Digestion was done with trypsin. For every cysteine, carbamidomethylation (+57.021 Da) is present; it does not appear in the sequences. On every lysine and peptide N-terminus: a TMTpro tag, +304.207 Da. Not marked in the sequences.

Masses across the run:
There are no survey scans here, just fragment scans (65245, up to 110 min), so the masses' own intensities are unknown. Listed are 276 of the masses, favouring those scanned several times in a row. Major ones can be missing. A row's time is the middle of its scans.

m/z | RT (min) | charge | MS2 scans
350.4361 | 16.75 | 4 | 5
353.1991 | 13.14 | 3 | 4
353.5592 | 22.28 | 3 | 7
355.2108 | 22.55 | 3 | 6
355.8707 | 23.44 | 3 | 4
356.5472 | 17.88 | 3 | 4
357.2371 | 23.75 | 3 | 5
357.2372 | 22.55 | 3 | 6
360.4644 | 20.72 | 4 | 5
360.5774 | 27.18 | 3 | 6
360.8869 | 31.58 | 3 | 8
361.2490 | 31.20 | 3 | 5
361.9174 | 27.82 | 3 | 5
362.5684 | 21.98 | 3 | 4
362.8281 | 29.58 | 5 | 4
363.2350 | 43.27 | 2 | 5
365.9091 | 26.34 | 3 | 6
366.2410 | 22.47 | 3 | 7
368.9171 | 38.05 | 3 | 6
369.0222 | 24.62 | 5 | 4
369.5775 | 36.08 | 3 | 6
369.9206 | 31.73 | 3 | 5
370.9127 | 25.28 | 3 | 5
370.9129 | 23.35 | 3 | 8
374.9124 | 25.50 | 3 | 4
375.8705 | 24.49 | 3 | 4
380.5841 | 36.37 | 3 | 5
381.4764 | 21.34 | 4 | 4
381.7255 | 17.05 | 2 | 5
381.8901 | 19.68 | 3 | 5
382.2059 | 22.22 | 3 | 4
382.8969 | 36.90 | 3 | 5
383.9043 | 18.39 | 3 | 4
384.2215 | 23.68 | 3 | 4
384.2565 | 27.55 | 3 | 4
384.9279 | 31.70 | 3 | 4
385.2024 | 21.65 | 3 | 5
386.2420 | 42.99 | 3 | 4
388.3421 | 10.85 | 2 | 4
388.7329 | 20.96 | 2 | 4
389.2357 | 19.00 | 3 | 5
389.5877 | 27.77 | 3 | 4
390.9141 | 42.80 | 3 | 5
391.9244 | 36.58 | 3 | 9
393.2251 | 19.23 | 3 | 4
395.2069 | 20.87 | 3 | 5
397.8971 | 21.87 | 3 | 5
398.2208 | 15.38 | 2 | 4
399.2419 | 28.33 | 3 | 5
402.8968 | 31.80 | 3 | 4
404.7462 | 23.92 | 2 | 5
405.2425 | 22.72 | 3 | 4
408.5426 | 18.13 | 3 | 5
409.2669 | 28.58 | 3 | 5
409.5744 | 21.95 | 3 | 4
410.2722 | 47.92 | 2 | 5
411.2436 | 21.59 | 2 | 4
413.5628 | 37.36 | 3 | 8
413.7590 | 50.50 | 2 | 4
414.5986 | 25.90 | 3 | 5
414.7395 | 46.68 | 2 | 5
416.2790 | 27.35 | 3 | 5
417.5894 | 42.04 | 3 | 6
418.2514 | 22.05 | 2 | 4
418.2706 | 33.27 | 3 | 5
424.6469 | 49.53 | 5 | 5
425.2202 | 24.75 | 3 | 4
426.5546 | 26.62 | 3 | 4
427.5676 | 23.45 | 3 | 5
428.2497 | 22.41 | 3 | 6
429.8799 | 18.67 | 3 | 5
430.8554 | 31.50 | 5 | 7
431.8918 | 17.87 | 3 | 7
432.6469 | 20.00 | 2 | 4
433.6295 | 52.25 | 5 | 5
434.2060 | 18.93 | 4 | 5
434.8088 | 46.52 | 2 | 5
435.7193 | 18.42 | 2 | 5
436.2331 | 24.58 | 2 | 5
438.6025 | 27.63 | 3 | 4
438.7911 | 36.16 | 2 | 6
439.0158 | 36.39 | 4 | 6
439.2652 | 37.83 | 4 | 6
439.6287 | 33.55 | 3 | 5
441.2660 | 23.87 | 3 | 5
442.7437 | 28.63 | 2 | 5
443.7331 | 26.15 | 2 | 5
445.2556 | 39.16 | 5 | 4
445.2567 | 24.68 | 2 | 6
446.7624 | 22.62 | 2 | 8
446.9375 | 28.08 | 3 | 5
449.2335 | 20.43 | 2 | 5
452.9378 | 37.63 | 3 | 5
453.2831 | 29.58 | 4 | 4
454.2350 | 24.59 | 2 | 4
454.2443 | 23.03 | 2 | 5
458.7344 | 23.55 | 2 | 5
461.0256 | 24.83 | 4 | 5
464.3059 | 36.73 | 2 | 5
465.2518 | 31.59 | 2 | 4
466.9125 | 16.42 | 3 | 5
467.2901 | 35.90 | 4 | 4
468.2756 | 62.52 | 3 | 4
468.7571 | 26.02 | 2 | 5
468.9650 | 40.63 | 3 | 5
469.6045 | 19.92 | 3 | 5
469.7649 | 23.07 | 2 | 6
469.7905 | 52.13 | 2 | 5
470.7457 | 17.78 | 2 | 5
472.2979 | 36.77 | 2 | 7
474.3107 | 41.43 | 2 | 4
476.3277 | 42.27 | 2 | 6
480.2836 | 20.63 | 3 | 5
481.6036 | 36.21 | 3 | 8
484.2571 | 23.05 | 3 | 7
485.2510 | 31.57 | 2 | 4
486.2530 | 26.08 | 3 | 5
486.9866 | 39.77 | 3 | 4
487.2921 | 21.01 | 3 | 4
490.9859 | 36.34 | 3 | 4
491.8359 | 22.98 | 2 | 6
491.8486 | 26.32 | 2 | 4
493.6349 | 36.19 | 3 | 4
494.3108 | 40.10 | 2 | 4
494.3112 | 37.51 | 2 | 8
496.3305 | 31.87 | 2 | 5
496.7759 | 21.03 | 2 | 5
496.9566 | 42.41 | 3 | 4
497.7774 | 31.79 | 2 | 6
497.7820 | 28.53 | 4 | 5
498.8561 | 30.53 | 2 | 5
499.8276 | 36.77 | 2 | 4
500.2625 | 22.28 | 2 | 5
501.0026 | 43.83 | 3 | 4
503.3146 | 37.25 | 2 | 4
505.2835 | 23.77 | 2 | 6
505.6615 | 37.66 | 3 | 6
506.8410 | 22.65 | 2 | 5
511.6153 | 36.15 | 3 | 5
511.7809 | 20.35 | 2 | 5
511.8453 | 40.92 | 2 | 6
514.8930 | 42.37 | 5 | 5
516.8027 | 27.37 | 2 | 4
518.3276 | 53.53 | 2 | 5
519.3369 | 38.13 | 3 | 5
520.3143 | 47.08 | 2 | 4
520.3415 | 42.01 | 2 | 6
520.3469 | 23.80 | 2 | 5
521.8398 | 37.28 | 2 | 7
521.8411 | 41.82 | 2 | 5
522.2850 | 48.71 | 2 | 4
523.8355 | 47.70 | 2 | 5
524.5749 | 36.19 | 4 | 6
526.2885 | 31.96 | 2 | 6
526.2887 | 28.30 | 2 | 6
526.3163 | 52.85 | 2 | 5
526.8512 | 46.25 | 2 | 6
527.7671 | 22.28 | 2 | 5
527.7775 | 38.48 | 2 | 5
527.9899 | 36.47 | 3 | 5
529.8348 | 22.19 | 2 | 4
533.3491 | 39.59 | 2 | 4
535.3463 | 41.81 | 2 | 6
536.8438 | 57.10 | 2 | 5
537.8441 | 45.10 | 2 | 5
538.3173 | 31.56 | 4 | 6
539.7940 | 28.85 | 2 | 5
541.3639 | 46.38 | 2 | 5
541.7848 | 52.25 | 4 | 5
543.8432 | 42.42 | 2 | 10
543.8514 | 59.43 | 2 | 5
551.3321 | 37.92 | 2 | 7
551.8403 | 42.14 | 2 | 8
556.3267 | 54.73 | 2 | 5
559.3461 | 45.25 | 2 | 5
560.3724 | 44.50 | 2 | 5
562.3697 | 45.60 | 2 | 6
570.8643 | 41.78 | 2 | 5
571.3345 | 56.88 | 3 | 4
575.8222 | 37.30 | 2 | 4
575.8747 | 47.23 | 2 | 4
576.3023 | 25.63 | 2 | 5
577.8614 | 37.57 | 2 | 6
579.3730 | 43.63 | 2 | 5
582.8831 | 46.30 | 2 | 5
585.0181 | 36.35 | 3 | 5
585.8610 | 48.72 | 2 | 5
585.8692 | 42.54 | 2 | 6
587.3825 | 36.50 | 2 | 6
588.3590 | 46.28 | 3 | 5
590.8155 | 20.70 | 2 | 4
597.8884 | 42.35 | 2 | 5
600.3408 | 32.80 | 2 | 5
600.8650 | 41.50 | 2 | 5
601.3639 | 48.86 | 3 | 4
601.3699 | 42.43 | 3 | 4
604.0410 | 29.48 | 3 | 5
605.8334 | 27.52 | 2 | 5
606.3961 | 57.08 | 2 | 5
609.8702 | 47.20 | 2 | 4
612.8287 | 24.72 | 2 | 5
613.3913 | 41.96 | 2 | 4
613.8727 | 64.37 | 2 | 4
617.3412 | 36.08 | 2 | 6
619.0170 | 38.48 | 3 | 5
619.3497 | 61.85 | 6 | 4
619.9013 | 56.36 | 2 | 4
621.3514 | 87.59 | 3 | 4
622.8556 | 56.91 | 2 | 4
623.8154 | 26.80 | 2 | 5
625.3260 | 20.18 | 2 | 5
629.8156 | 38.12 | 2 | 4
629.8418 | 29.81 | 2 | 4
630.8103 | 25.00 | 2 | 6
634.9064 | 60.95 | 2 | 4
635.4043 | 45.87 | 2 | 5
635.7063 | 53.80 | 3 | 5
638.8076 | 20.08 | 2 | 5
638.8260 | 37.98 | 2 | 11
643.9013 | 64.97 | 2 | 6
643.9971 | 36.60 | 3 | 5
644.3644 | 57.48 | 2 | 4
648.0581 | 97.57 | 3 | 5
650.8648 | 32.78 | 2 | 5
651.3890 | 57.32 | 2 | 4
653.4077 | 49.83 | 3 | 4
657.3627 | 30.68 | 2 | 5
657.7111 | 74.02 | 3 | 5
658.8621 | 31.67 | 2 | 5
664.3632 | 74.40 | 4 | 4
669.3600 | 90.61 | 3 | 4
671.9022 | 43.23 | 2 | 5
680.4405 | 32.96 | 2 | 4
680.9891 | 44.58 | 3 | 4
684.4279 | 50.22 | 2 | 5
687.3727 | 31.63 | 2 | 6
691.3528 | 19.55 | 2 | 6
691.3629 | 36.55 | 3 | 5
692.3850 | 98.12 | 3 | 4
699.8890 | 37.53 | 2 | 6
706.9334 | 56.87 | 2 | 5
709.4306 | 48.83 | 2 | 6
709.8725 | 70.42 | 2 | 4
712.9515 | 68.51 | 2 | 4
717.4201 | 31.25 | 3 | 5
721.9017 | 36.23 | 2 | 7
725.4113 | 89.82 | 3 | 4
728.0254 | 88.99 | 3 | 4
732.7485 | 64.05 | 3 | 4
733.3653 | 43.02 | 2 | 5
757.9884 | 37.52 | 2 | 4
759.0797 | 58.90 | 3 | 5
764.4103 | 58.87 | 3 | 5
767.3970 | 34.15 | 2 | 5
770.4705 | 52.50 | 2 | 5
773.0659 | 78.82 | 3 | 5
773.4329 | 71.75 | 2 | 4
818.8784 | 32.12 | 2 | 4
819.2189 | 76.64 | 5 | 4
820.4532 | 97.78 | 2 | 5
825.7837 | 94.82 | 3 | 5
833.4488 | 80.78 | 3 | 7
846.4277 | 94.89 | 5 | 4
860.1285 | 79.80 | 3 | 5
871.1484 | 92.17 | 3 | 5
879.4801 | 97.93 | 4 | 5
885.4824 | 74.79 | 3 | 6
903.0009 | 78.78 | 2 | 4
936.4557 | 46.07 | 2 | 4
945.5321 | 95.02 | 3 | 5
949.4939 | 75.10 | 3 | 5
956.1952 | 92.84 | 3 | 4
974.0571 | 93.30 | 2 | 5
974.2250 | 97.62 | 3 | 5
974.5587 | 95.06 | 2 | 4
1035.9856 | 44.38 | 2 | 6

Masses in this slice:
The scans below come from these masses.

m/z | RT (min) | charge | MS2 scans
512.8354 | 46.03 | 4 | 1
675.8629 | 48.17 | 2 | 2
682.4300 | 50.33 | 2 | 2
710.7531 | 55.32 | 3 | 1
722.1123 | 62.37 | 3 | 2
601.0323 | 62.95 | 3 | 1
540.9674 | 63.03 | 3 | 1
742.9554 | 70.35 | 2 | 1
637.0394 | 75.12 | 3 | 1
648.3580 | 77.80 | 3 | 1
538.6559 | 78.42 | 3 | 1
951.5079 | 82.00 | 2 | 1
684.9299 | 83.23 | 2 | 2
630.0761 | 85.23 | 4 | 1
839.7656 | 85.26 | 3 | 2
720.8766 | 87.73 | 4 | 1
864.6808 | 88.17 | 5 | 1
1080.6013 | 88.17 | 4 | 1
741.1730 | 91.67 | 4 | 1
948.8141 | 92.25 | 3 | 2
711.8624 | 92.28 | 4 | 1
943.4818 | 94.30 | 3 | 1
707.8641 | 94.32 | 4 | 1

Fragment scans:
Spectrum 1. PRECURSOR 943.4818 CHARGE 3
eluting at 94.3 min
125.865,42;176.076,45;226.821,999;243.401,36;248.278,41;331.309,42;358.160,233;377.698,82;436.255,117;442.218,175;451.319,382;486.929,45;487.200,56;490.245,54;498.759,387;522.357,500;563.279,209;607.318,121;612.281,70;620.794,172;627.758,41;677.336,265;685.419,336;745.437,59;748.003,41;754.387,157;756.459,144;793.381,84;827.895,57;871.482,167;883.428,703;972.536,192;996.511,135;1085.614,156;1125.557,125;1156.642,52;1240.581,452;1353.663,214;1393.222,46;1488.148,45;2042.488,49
What it could be: {"MGNFELEDLMTSALTDAYAK": "99%"}
Peak identities: 451.319 (y_1 +K), 522.357 (y_2 +A), 685.419 (y_3 +Y), 756.459 (y_4 +A), 871.482 (y_5 +D), 972.536 (y_6 +T), 1085.614 (y_7 +L), 1156.642 (y_8 +A), 436.255 (b_1 +M), 607.318 (b_3 +GN), 754.387 (b_4 +F), 883.428 (b_5 +E), 996.511 (b_6 +L), 1125.557 (b_7 +E), 1240.581 (b_8 +D), 1353.663 (b_9 +L), 358.160 (int(LED)), 487.200 (int(ELED))

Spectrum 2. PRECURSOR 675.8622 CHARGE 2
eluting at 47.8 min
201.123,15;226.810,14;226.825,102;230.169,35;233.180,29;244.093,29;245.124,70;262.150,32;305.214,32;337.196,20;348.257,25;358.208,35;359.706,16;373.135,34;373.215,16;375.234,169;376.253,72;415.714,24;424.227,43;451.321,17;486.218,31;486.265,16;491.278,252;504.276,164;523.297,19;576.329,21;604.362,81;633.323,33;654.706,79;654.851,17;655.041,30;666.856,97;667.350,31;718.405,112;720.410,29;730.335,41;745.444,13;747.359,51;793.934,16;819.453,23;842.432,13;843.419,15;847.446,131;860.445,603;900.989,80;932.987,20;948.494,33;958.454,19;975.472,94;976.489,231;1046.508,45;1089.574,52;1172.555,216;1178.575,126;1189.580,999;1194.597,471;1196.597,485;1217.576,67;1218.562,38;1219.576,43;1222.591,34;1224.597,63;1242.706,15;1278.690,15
What it could be: {"ADINEELSR": "99%"}
Peak identities: 262.150 (y_2 +SR), 375.234 (y_3 +L), 504.276 (y_4 +E), 633.323 (y_5 +E), 747.359 (y_6 +N), 860.445 (y_7 +I), 975.472 (y_8 +D), 376.253 (b_1 +A), 491.278 (b_2 +D), 604.362 (b_3 +I), 718.405 (b_4 +N), 847.446 (b_5 +E), 976.489 (b_6 +E), 1089.574 (b_7 +L), 245.124 (y_2-NH3), 358.208 (y_3-NH3), 486.265 (y_4-H2O), 730.335 (y_6-NH3), 842.432 (y_7-H2O), 843.419 (y_7-NH3), 958.454 (y_8-NH3), 348.257 (a_1), 819.453 (a_5), 948.494 (a_6), 666.856 (precursor-H2O(2+)), 667.350 (precursor-NH3(2+)), 201.123 (int(LS)), 244.093 (int(NE)), 373.135 (int(NEE)), 486.218 (int(INEE)), 305.214 (cleaved tag)

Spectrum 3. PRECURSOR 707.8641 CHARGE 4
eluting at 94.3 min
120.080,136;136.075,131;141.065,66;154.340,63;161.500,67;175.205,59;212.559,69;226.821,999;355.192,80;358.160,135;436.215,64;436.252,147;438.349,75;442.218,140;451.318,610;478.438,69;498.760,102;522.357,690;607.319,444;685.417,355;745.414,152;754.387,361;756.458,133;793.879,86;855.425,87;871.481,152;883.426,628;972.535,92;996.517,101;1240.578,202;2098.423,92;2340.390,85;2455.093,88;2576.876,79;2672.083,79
Same neutral mass as scan 1, in a different charge state and at about the same time. Recurring here: that scan's b_6, b_8, y_1, y_2, y_3, y_4, y_5 and y_6.
What it could be: {"MGNFELEDLMTSALTDAYAK": "99%"}
Peak identities: 451.318 (y_1 +K), 522.357 (y_2 +A), 685.417 (y_3 +Y), 756.458 (y_4 +A), 871.481 (y_5 +D), 972.535 (y_6 +T), 436.252 (b_1 +M), 607.319 (b_3 +GN), 754.387 (b_4 +F), 883.426 (b_5 +E), 996.517 (b_6 +L), 1240.578 (b_8 +ED), 358.160 (int(LED)), 120.080 (immonium F), 136.075 (immonium Y)

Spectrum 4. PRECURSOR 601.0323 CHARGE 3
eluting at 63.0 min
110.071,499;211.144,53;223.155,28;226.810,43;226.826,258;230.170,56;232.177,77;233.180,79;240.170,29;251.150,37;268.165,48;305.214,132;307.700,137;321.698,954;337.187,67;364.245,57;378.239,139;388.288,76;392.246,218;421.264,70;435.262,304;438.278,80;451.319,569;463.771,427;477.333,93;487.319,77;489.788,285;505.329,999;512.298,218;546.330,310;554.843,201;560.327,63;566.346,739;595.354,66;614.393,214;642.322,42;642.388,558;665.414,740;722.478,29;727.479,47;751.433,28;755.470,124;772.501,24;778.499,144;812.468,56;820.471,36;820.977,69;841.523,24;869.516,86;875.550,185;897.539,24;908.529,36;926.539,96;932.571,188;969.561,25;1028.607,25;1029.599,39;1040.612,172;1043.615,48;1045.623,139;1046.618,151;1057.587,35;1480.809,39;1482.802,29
What it could be: {"SLHLNGPIVDK": "99%"}
Peak identities: 451.319 (y_1 +K), 566.346 (y_2 +D), 665.414 (y_3 +V), 778.499 (y_4 +I), 875.550 (y_5 +P), 438.278 (y_5(2+)), 932.571 (y_6 +G), 1046.618 (y_7 +N), 392.246 (b_1 +S), 505.329 (b_2 +L), 642.388 (b_3 +H), 321.698 (b_3(2+)), 755.470 (b_4 +L), 378.239 (b_4(2+)), 869.516 (b_5 +N), 435.262 (b_5(2+)), 926.539 (b_6 +G), 463.771 (b_6(2+)), 512.298 (b_7(2+) +P), 1028.607 (y_7-H2O), 487.319 (b_2-H2O), 908.529 (b_6-H2O), 560.327 (b_8-NH3(2+)), 477.333 (a_2), 614.393 (a_3), 727.479 (a_4), 841.523 (a_5), 595.354 (precursor-NH3(3+)), 211.144 (int(PI)), 223.155 (int(LH-CO)), 251.150 (int(LH)), 268.165 (int(GPI)), 110.071 (immonium H), 305.214 (cleaved tag)

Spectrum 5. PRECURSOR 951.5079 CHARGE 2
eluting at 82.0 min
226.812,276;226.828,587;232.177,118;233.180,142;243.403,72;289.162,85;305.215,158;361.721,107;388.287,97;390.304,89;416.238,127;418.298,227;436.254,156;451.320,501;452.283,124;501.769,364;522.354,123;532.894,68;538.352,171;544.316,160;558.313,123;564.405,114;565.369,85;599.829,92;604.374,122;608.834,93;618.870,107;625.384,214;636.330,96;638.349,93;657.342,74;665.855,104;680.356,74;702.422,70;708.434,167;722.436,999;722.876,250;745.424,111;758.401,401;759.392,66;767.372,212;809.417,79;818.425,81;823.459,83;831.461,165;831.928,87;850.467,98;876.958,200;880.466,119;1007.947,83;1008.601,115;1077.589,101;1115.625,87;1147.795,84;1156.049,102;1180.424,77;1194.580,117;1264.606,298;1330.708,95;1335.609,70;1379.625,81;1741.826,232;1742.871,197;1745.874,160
What it could be: {"MAEMIQADWAK": "99%"}
Peak identities: 451.320 (y_1 +K), 522.354 (y_2 +A), 708.434 (y_3 +W), 823.459 (y_4 +D), 436.254 (b_1 +M), 636.330 (b_3 +AE), 767.372 (b_4 +M), 880.466 (b_5 +I), 1194.580 (b_8 +QAD), 305.215 (cleaved tag)

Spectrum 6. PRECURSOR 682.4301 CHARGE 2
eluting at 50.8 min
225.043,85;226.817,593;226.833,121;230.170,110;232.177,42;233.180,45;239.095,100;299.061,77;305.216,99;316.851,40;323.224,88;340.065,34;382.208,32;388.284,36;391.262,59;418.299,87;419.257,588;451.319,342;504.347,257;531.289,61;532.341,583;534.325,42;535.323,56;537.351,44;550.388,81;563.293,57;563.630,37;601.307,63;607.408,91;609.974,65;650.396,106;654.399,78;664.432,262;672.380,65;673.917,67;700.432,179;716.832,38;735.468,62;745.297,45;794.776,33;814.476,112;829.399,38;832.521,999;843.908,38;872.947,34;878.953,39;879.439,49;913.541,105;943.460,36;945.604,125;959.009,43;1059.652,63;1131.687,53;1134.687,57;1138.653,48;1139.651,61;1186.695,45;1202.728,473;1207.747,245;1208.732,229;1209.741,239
What it could be: {"NLPAGGVK": "90%", "NIPANVK": "5%"}
Peak identities (first sequence): 451.319 (y_1 +K), 550.388 (y_2 +V), 607.408 (y_3 +G), 664.432 (y_4 +G), 735.468 (y_5 +A), 832.521 (y_6 +P), 945.604 (y_7 +L), 419.257 (b_1 +N), 532.341 (b_2 +L), 700.432 (b_4 +PA), 814.476 (b_6 +GG), 913.541 (b_7 +V), 391.262 (a_1), 504.347 (a_2), 673.917 (precursor-NH3(2+)), 382.208 (int(PAGGV)), 305.216 (cleaved tag)

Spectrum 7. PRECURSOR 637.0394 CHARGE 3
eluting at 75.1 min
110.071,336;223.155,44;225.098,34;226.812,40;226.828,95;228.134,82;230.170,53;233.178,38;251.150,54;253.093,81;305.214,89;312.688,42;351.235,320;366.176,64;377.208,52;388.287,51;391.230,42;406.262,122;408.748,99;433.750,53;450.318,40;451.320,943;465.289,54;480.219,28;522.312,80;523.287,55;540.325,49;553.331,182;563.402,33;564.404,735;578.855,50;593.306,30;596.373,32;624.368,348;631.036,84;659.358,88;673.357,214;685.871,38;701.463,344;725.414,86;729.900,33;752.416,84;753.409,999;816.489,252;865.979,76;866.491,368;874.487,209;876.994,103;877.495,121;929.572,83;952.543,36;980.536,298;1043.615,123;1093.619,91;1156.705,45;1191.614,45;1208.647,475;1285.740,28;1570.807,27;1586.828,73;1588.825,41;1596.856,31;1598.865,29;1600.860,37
What it could be: {"TFAEINLDHLK": "99%"}
Peak identities: 451.320 (y_1 +K), 564.404 (y_2 +L), 701.463 (y_3 +H), 351.235 (y_3(2+)), 816.489 (y_4 +D), 408.748 (y_4(2+)), 929.572 (y_5 +L), 465.289 (y_5(2+)), 1043.615 (y_6 +N), 522.312 (y_6(2+)), 1156.705 (y_7 +I), 578.855 (y_7(2+)), 1285.740 (y_8 +E), 406.262 (b_1 +T), 553.331 (b_2 +F), 624.368 (b_3 +A), 753.409 (b_4 +E), 866.491 (b_5 +I), 980.536 (b_6 +N), 1093.619 (b_7 +L), 1208.647 (b_8 +D), 673.357 (b_9(2+) +H), 729.900 (b_10(2+) +L), 1191.614 (b_8-NH3), 596.373 (a_3), 725.414 (a_4), 952.543 (a_6), 631.036 (precursor-H2O(3+)), 223.155 (int(HL-CO)), 225.098 (int(DH-CO)), 228.134 (int(IN)), 251.150 (int(HL)), 253.093 (int(DH)), 366.176 (int(LDH)), 480.219 (int(NLDH)), 110.071 (immonium H), 305.214 (cleaved tag)

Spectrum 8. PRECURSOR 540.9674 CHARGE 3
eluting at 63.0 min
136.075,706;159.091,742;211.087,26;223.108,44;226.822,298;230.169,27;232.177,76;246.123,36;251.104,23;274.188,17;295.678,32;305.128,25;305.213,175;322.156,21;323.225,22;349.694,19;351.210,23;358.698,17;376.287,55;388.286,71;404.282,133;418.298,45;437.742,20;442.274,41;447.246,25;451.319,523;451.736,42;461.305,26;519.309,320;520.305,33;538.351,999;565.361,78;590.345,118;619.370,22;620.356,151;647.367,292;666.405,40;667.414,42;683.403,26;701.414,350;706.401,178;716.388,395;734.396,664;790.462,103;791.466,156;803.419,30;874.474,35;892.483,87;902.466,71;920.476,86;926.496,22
What it could be: {"VDAGSWYSK": "99%"}
Peak identities: 451.319 (y_1 +K), 538.351 (y_2 +S), 701.414 (y_3 +Y), 351.210 (y_3(2+)), 404.282 (b_1 +V), 519.309 (b_2 +D), 590.345 (b_3 +A), 647.367 (b_4 +G), 734.396 (b_5 +S), 920.476 (b_6 +W), 683.403 (y_3-H2O), 716.388 (b_5-H2O), 902.466 (b_6-H2O), 376.287 (a_1), 619.370 (a_4), 706.401 (a_5), 892.483 (a_6), 223.108 (int(YS-CO)), 251.104 (int(YS)), 136.075 (immonium Y), 159.091 (immonium W), 305.213 (cleaved tag)

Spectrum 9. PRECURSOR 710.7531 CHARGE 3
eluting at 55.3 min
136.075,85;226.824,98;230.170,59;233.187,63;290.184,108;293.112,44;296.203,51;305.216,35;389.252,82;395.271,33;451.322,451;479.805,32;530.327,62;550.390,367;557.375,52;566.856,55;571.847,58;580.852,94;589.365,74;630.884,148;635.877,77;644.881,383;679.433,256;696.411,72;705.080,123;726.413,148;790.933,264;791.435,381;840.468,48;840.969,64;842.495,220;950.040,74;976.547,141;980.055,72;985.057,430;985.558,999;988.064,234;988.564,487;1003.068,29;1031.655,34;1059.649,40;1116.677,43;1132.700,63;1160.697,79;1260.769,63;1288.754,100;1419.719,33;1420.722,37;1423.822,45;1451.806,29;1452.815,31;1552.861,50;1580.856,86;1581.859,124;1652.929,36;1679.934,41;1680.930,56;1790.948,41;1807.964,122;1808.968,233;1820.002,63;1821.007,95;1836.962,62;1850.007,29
What it could be: {"LRPSVTTTQYEVK": "99%"}
Peak identities: 451.322 (y_1 +K), 550.390 (y_2 +V), 679.433 (y_3 +E), 842.495 (y_4 +Y), 479.805 (b_6(2+)), 1059.649 (b_7 +T), 530.327 (b_7(2+)), 1160.697 (b_8 +T), 580.852 (b_8(2+)), 1288.754 (b_9 +Q), 644.881 (b_9(2+)), 1451.806 (b_10 +Y), 726.413 (b_10(2+)), 1580.856 (b_11 +E), 790.933 (b_11(2+)), 1679.934 (b_12 +V), 840.468 (b_12(2+)), 557.375 (b_2-NH3), 571.847 (b_8-H2O(2+)), 635.877 (b_9-H2O(2+)), 1031.655 (a_7), 1132.700 (a_8), 1423.822 (a_10), 1552.861 (a_11), 705.080 (precursor-NH3(3+)), 136.075 (immonium Y), 305.216 (cleaved tag), 791.435 (b_11(2+) isotope), 840.969 (b_12(2+) isotope), 1452.815 (b_10 isotope), 1581.859 (b_11 isotope), 1680.930 (b_12 isotope)

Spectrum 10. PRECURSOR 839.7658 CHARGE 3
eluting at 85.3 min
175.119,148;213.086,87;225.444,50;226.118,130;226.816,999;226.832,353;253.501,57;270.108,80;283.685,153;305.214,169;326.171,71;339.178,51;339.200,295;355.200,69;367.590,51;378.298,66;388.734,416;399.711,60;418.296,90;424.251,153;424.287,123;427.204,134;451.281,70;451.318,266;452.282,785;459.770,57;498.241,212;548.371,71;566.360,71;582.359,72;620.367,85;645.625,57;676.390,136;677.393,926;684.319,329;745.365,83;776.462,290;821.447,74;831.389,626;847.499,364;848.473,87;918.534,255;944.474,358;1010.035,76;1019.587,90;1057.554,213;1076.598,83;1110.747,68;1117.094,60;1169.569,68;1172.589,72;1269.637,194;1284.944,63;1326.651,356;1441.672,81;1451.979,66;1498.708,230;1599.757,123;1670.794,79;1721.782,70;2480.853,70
What it could be: {"FPQVAATGDGPDIIFWAHDR": "99%"}
Peak identities: 175.119 (y_1 +R), 427.204 (y_3 +HD), 498.241 (y_4 +A), 684.319 (y_5 +W), 831.389 (y_6 +F), 944.474 (y_7 +I), 1057.554 (y_8 +I), 1172.589 (y_9 +D), 1269.637 (y_10 +P), 1326.651 (y_11 +G), 1441.672 (y_12 +D), 1498.708 (y_13 +G), 1599.757 (y_14 +T), 1670.794 (y_15 +A), 452.282 (b_1 +F), 677.393 (b_3 +PQ), 776.462 (b_4 +V), 847.499 (b_5 +A), 918.534 (b_6 +A), 1019.587 (b_7 +T), 1076.598 (b_8 +G), 424.287 (a_1), 213.086 (int(PD)), 226.118 (int(PQ)), 270.108 (int(DGP)), 326.171 (int(PDI)), 305.214 (cleaved tag)

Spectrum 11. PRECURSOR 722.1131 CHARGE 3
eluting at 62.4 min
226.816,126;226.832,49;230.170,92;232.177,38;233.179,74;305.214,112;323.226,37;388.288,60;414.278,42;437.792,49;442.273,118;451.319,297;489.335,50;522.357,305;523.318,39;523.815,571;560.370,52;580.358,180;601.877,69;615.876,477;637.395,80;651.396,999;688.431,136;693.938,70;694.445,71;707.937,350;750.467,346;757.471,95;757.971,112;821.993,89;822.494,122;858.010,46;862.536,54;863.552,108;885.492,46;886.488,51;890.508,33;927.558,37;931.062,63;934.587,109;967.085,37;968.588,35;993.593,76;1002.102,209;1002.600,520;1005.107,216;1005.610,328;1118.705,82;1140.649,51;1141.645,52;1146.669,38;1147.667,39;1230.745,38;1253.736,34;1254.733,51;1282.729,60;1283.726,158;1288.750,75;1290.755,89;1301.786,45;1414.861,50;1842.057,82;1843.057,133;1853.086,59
What it could be: {"HKGDLAAIVEAK": "99%"}
Peak identities: 451.319 (y_1 +K), 522.357 (y_2 +A), 651.396 (y_3 +E), 750.467 (y_4 +V), 863.552 (y_5 +I), 934.587 (y_6 +A), 1118.705 (y_8 +LA), 1290.755 (y_10 +GD), 442.273 (b_1 +H), 437.792 (b_2(2+) +K), 523.815 (b_4(2+) +GD), 580.358 (b_5(2+) +L), 1230.745 (b_6 +A), 615.876 (b_6(2+)), 1301.786 (b_7 +A), 1414.861 (b_8 +I), 707.937 (b_8(2+)), 757.471 (b_9(2+) +V), 821.993 (b_10(2+) +E), 414.278 (a_1), 305.214 (cleaved tag), 757.971 (b_9(2+) isotope), 822.494 (b_10(2+) isotope)

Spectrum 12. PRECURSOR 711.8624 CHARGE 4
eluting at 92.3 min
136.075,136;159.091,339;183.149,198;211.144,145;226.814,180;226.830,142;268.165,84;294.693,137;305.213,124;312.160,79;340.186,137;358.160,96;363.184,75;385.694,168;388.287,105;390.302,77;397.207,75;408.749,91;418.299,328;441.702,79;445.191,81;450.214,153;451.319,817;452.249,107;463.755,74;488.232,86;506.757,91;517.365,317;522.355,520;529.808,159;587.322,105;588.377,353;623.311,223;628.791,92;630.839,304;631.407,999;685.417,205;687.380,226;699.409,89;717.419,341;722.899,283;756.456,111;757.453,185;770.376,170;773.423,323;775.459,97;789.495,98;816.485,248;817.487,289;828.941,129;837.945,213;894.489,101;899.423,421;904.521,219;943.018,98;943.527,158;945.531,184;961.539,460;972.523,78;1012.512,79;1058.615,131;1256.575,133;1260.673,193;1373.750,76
Against scan 3, the neutral mass is about 15.99 Da heavier. The peaks in common include scan 3's y_1, y_2, y_3, y_4 and y_6. Moved by the same mass: that scan's b_1 to 452.249, b_3 to 623.311, b_4 to 770.376, b_5 to 899.423, b_6 to 1012.512.
What it could be: {"M[Oxidation]GNFELEDLMTSALTDAYAK": "99%"}
Peak identities: 451.319 (y_1 +K), 522.355 (y_2 +A), 685.417 (y_3 +Y), 756.456 (y_4 +A), 972.523 (y_6 +TD), 452.249 (b_1 +M[Oxidation]), 623.311 (b_3 +GN), 770.376 (b_4 +F), 899.423 (b_5 +E), 1012.512 (b_6 +L), 1256.575 (b_8 +ED), 358.160 (int(LED)), 136.075 (immonium Y), 305.213 (cleaved tag)
Looks chimeric with: LVNWSGPLETAISDLEVEHK (4+, m/z 712.14): 517.365 (b_2), 588.377 (y_2), 631.407 (b_3), 717.419 (y_3), 816.485 (y_4), 817.487 (b_4), 904.521 (b_5), 945.531 (y_5), 961.539 (b_6), 1058.615 (y_6), 1260.673 (y_8), 1373.750 (y_9)

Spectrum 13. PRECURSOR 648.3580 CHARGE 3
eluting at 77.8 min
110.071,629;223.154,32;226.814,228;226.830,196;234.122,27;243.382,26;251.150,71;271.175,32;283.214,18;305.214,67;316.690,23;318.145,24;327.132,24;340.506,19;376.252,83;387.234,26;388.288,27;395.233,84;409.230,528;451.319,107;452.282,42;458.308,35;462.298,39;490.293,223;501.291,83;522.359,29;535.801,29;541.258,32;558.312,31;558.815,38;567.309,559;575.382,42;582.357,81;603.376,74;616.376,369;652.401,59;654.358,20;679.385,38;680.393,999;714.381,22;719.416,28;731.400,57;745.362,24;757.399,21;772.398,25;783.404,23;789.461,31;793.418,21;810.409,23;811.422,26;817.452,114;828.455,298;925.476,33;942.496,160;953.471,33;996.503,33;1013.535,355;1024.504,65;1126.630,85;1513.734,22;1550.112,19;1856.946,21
What it could be: {"FDLHIANPDGTGLLR": "99%"}
Peak identities: 458.308 (y_4), 616.376 (y_6 +GT), 731.400 (y_7 +D), 828.455 (y_8 +P), 942.496 (y_9 +N), 1013.535 (y_10 +A), 1126.630 (y_11 +I), 452.282 (b_1 +F), 567.309 (b_2 +D), 680.393 (b_3 +L), 817.452 (b_4 +H), 409.230 (b_4(2+)), 501.291 (b_6(2+) +IA), 558.312 (b_7(2+) +N), 271.175 (y_2-NH3), 714.381 (y_7-NH3), 811.422 (y_8-NH3), 925.476 (y_9-NH3), 996.503 (y_10-NH3), 652.401 (a_3), 789.461 (a_4), 223.154 (int(LH-CO)), 251.150 (int(LH)), 327.132 (int(NPD)), 541.258 (int(PDGTGL)), 110.071 (immonium H), 305.214 (cleaved tag), 558.815 (b_7(2+) isotope)

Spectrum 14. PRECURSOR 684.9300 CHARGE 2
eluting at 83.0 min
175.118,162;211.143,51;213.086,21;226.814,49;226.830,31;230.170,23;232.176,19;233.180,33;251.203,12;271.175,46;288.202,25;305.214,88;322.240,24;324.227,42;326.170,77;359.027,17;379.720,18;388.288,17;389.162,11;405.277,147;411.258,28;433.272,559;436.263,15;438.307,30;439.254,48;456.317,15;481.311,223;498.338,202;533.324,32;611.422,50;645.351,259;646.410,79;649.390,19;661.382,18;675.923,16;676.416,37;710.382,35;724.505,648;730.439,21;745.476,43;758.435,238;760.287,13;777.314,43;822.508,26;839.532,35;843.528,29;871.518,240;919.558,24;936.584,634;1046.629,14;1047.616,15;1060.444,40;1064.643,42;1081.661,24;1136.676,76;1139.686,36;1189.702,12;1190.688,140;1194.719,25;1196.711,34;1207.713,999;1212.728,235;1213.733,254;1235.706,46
What it could be: {"QPDLIPLLR": "99%"}
Peak identities: 175.118 (y_1 +R), 288.202 (y_2 +L), 498.338 (y_4 +PL), 611.422 (y_5 +I), 724.505 (y_6 +L), 839.532 (y_7 +D), 936.584 (y_8 +P), 433.272 (b_1 +Q), 645.351 (b_3 +PD), 758.435 (b_4 +L), 871.518 (b_5 +I), 1081.661 (b_7 +PL), 271.175 (y_2-NH3), 481.311 (y_4-NH3), 822.508 (y_7-NH3), 919.558 (y_8-NH3), 405.277 (a_1), 730.439 (a_4), 843.528 (a_5), 675.923 (precursor-H2O(2+)), 676.416 (precursor-NH3(2+)), 211.143 (int(IP)), 213.086 (int(PD)), 324.227 (int(LIP)), 326.170 (int(PDL)), 439.254 (int(PDLI)), 649.390 (int(PDLIPL)), 305.214 (cleaved tag)

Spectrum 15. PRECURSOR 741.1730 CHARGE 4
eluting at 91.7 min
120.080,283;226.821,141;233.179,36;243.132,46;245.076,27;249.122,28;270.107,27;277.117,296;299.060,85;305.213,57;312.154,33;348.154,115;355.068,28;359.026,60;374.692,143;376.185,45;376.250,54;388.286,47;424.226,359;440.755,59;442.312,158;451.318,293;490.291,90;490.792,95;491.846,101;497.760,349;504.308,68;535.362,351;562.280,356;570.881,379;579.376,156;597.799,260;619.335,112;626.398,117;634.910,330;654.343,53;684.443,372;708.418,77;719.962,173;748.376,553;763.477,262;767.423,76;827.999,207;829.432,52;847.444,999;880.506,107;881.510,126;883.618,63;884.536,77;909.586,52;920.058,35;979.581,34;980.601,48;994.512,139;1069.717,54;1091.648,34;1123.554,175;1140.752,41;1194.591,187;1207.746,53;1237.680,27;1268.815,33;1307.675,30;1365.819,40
What it could be: {"AQDEVFEALESAVQASVKK": "99%"}
Peak identities: 451.318 (y_1 +K), 883.618 (y_2 +K), 442.312 (y_2(2+)), 491.846 (y_3(2+) +V), 1069.717 (y_4 +S), 535.362 (y_4(2+)), 1140.752 (y_5 +A), 570.881 (y_5(2+)), 1268.815 (y_6 +Q), 634.910 (y_6(2+)), 684.443 (y_7(2+) +V), 719.962 (y_8(2+) +A), 763.477 (y_9(2+) +S), 827.999 (y_10(2+) +E), 884.536 (y_11(2+) +L), 920.058 (y_12(2+) +A), 376.250 (b_1 +A), 504.308 (b_2 +Q), 619.335 (b_3 +D), 748.376 (b_4 +E), 847.444 (b_5 +V), 994.512 (b_6 +F), 1123.554 (b_7 +E), 1194.591 (b_8 +A), 1307.675 (b_9 +L), 626.398 (y_6-NH3(2+)), 829.432 (b_5-H2O), 243.132 (int(LE)), 245.076 (int(DE)), 249.122 (int(FE-CO)), 277.117 (int(FE)), 348.154 (int(FEA)), 376.185 (int(EVF)), 120.080 (immonium F), 305.213 (cleaved tag)

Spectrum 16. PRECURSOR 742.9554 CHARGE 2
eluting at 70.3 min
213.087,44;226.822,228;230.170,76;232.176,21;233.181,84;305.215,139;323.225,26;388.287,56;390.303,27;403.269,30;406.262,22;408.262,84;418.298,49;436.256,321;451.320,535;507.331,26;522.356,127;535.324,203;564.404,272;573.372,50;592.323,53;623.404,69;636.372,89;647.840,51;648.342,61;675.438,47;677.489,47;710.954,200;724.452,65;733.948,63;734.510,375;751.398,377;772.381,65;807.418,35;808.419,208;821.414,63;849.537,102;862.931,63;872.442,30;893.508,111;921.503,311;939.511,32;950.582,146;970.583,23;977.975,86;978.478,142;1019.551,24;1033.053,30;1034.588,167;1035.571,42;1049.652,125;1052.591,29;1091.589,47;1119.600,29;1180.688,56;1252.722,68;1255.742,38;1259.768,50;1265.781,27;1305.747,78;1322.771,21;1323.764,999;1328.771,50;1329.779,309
What it could be: {"MISDGILK": "99%"}
Peak identities: 451.320 (y_1 +K), 564.404 (y_2 +L), 677.489 (y_3 +I), 734.510 (y_4 +G), 849.537 (y_5 +D), 1049.652 (y_7 +IS), 436.256 (b_1 +M), 636.372 (b_3 +IS), 751.398 (b_4 +D), 808.419 (b_5 +G), 921.503 (b_6 +I), 1034.588 (b_7 +L), 408.262 (a_1), 893.508 (a_6), 733.948 (precursor-H2O(2+)), 305.215 (cleaved tag)

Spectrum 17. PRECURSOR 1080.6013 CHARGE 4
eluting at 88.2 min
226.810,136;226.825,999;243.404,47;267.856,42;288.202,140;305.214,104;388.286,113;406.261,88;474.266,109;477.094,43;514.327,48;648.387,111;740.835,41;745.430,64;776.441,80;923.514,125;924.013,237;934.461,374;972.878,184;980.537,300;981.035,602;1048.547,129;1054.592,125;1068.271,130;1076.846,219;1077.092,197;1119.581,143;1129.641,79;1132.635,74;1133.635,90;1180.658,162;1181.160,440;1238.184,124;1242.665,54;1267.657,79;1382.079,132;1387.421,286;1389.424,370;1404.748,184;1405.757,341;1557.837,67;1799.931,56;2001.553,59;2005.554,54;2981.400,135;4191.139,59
What it could be: {"TLEQEVDFFKNPPTVEKPFIIPAYEGEIR": "90%"}
Peak identities: 288.202 (y_2 +IR), 474.266 (y_4 +GE), 934.461 (y_8), 1404.748 (y_12), 1180.658 (y_18(2+)), 406.261 (b_1 +T), 648.387 (b_3 +LE), 776.441 (b_4 +Q), 1119.581 (b_7 +EVD), 923.514 (b_10(2+) +FFK), 980.537 (b_11(2+) +N), 305.214 (cleaved tag), 924.013 (b_10(2+) isotope), 981.035 (b_11(2+) isotope), 1181.160 (y_18(2+) isotope)

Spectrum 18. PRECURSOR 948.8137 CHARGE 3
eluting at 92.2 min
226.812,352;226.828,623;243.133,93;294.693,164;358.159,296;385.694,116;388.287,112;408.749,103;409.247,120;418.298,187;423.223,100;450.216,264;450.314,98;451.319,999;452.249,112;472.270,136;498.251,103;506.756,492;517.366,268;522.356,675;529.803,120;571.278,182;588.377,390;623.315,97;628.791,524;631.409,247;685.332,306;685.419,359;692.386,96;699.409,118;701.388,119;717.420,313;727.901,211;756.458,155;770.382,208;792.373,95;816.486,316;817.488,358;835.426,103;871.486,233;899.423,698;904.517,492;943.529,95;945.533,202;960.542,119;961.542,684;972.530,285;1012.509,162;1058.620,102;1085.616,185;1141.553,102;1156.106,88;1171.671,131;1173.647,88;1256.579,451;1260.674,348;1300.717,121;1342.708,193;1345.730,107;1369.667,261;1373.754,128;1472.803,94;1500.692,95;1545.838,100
Same neutral mass as scan 12, in a different charge state and at about the same time. The peaks in common include scan 12's b_5, b_6, b_8, y_1, y_2, y_3, y_4 and y_6.
What it could be: {"M[Oxidation]GNFELEDLMTSALTDAYAK": "99%"}
Peak identities: 451.319 (y_1 +K), 522.356 (y_2 +A), 685.419 (y_3 +Y), 756.458 (y_4 +A), 871.486 (y_5 +D), 972.530 (y_6 +T), 1085.616 (y_7 +L), 452.249 (b_1 +M[Oxidation]), 623.315 (b_3 +GN), 770.382 (b_4 +F), 899.423 (b_5 +E), 1012.509 (b_6 +L), 1141.553 (b_7 +E), 1256.579 (b_8 +D), 1369.667 (b_9 +L), 1500.692 (b_10 +M), 835.426 (b_5-CH4SO), 358.159 (int(LED))
Looks chimeric with: LVNWSGPLETAISDLEVEHK (3+, m/z 949.19): 517.366 (b_2), 588.377 (y_2), 631.409 (b_3), 717.420 (y_3), 816.486 (y_4), 817.488 (b_4), 904.517 (b_5), 945.533 (y_5), 961.542 (b_6), 1058.620 (y_6), 1171.671 (b_8), 1173.647 (y_7), 1260.674 (y_8), 1300.717 (b_9), 1373.754 (y_9), 1472.803 (b_11), 1545.838 (y_11)

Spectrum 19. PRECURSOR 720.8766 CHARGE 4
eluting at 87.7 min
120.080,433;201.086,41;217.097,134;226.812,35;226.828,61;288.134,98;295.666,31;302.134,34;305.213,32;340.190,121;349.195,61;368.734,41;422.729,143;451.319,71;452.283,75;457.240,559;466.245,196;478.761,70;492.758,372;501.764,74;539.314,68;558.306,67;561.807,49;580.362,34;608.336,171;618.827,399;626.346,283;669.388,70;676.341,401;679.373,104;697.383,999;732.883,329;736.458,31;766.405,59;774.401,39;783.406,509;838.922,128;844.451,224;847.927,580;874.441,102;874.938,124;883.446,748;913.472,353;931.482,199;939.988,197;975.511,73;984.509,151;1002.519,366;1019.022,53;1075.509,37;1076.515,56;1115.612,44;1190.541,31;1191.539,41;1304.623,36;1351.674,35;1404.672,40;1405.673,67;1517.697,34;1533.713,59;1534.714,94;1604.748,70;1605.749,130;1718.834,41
What it could be: {"FSSAFSALAETLDNQEEREK": "99%"}
Peak identities: 451.319 (y_1 +K), 580.362 (y_2 +E), 736.458 (y_3 +R), 368.734 (y_3(2+)), 561.807 (y_6(2+) +QEE), 618.827 (y_7(2+) +N), 1351.674 (y_8 +D), 676.341 (y_8(2+)), 732.883 (y_9(2+) +L), 783.406 (y_10(2+) +T), 847.927 (y_11(2+) +E), 883.446 (y_12(2+) +A), 939.988 (y_13(2+) +L), 975.511 (y_14(2+) +A), 1019.022 (y_15(2+) +S), 452.283 (b_1 +F), 539.314 (b_2 +S), 626.346 (b_3 +S), 697.383 (b_4 +A), 844.451 (b_5 +F), 931.482 (b_6 +S), 1002.519 (b_7 +A), 1115.612 (b_8 +L), 774.401 (y_10-H2O(2+)), 838.922 (y_11-H2O(2+)), 874.441 (y_12-H2O(2+)), 874.938 (y_12-NH3(2+)), 608.336 (b_3-H2O), 679.373 (b_4-H2O), 913.472 (b_6-H2O), 984.509 (b_7-H2O), 669.388 (a_4), 201.086 (int(AE)), 302.134 (int(AET)), 120.080 (immonium F), 305.213 (cleaved tag)

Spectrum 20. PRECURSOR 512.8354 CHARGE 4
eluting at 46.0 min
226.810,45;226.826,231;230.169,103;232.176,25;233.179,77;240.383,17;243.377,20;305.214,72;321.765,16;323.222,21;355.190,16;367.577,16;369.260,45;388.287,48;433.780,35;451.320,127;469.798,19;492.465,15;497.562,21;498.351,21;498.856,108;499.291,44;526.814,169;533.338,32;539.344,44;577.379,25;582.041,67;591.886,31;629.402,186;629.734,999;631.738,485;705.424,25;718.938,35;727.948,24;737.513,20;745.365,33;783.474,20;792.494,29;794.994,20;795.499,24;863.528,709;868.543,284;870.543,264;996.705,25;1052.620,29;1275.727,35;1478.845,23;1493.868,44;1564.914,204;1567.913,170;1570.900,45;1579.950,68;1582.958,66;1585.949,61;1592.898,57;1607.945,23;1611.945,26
What it could be: {"KEADLKK": "90%"}
Peak identities: 451.320 (y_1 +K), 996.705 (y_3 +LK), 498.856 (y_3(2+)), 591.886 (y_5(2+) +AD), 737.513 (b_1 +K), 369.260 (b_1(2+)), 433.780 (b_2(2+) +E), 1052.620 (b_4 +AD), 526.814 (b_4(2+)), 533.338 (b_6(3+) +LK), 305.214 (cleaved tag)

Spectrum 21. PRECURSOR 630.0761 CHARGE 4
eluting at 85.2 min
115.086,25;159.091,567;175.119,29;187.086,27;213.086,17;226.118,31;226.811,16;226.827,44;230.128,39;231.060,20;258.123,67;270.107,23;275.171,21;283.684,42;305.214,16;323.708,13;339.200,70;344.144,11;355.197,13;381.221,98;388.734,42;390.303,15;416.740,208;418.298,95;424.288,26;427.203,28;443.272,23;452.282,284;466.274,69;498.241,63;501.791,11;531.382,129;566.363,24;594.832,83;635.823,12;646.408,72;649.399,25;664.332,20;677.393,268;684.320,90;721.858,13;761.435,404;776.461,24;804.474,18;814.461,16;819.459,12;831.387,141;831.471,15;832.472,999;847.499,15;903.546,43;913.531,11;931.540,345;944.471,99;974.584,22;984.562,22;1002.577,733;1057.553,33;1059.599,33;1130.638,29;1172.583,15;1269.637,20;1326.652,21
The same neutral mass as scan 10, in a different charge state and at about the same time. Shared peaks include scan 10's y_4, y_5, y_6, y_7, y_8, y_9, y_10 and y_11.
What it could be: {"FPQVAATGDGPDIIFWAHDR": "99%"}
Peak identities: 175.119 (y_1 +R), 427.203 (y_3 +HD), 498.241 (y_4 +A), 684.320 (y_5 +W), 831.387 (y_6 +F), 944.471 (y_7 +I), 1057.553 (y_8 +I), 1172.583 (y_9 +D), 1269.637 (y_10 +P), 1326.652 (y_11 +G), 452.282 (b_1 +F), 677.393 (b_3 +PQ), 776.461 (b_4 +V), 847.499 (b_5 +A), 424.288 (a_1), 649.399 (a_3), 213.086 (int(PD)), 226.118 (int(PQ)), 230.128 (int(WA-CO)), 258.123 (int(WA)), 270.107 (int(DGP)), 159.091 (immonium W), 305.214 (cleaved tag)

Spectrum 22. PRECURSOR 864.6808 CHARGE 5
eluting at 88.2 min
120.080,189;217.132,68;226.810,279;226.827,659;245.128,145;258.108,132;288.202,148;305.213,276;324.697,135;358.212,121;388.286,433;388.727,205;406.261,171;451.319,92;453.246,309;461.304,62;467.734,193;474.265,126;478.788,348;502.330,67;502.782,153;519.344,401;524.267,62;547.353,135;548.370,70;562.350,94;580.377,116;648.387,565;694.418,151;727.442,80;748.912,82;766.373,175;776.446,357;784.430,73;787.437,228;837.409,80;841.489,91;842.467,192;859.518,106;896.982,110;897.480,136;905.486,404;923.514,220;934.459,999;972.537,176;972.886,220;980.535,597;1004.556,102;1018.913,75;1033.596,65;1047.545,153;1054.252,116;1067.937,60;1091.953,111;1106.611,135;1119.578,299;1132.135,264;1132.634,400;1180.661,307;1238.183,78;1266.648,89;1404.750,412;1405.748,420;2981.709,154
The same neutral mass as scan 17, in a different charge state and at about the same time. The peaks in common include scan 17's b_7, b_10(2+), b_11(2+), y_2, y_4, y_8, y_12 and y_18(2+).
What it could be: {"TLEQEVDFFKNPPTVEKPFIIPAYEGEIR": "99%"}
Peak identities: 288.202 (y_2 +IR), 474.265 (y_4 +GE), 766.373 (y_6 +YE), 837.409 (y_7 +A), 934.459 (y_8 +P), 467.734 (y_8(2+)), 1047.545 (y_9 +I), 1404.750 (y_12 +PFI), 1132.135 (y_17(2+)), 1180.661 (y_18(2+) +P), 787.437 (y_18(3+)), 406.261 (b_1 +T), 519.344 (b_2 +L), 648.387 (b_3 +E), 776.446 (b_4 +Q), 905.486 (b_5 +E), 1004.556 (b_6 +V), 1119.578 (b_7 +D), 1266.648 (b_8 +F), 923.514 (b_10(2+) +FK), 980.535 (b_11(2+) +N), 217.132 (int(PF-CO)), 245.128 (int(PF)), 258.108 (int(EQ)), 358.212 (int(PFI)), 524.267 (int(PPTVE)), 547.353 (int(KN)), 562.350 (int(EK)), 580.377 (int(FK)), 694.418 (int(FKN)), 727.442 (int(FFK)), 841.489 (int(FFKN)), 842.467 (int(DFFK)), 859.518 (int(PTVEK)), 120.080 (immonium F), 305.213 (cleaved tag), 1132.634 (y_17(2+) isotope), 1405.748 (y_12 isotope)

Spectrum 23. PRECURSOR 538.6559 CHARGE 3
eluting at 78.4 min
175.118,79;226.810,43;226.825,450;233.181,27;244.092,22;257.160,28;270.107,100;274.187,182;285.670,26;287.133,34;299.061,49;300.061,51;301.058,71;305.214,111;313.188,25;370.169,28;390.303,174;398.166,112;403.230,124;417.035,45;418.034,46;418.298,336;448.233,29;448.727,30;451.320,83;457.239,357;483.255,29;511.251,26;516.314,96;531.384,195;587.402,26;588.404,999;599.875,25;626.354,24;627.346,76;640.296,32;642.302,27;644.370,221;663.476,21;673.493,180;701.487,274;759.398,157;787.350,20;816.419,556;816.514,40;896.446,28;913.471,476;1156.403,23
What it could be: {"LIGLPGDQIEVR": "99%"}
Peak identities: 175.118 (y_1 +R), 274.187 (y_2 +V), 403.230 (y_3 +E), 516.314 (y_4 +I), 644.370 (y_5 +Q), 759.398 (y_6 +D), 816.419 (y_7 +G), 913.471 (y_8 +P), 457.239 (y_8(2+)), 418.298 (b_1 +L), 531.384 (b_2 +I), 588.404 (b_3 +G), 701.487 (b_4 +L), 257.160 (y_2-NH3), 627.346 (y_5-NH3), 896.446 (y_8-NH3), 448.233 (y_8-H2O(2+)), 448.727 (y_8-NH3(2+)), 390.303 (a_1), 673.493 (a_4), 244.092 (int(DQ)), 270.107 (int(PGD)), 398.166 (int(PGDQ)), 511.251 (int(PGDQI)), 640.296 (int(PGDQIE)), 305.214 (cleaved tag)

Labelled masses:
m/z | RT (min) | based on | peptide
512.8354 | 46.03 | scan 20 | KEADLKK
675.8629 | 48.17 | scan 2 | ADINEELSR
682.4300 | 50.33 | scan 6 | NLPAGGVK
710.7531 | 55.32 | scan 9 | LRPSVTTTQYEVK
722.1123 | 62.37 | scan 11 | HKGDLAAIVEAK
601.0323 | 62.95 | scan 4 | SLHLNGPIVDK
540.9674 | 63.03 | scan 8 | VDAGSWYSK
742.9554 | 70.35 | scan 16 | MISDGILK
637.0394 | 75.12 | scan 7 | TFAEINLDHLK
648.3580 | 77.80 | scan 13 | FDLHIANPDGTGLLR
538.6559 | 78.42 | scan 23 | LIGLPGDQIEVR
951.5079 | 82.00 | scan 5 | MAEMIQADWAK
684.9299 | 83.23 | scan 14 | QPDLIPLLR
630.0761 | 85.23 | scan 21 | FPQVAATGDGPDIIFWAHDR
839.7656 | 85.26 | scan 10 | FPQVAATGDGPDIIFWAHDR
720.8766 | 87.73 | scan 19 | FSSAFSALAETLDNQEEREK
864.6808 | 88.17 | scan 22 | TLEQEVDFFKNPPTVEKPFIIPAYEGEIR
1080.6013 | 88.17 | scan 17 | TLEQEVDFFKNPPTVEKPFIIPAYEGEIR
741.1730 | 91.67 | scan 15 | AQDEVFEALESAVQASVKK
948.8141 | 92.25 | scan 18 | M[Oxidation]GNFELEDLMTSALTDAYAK
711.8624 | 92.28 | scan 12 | M[Oxidation]GNFELEDLMTSALTDAYAK
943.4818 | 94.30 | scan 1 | MGNFELEDLMTSALTDAYAK
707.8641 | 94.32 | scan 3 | MGNFELEDLMTSALTDAYAK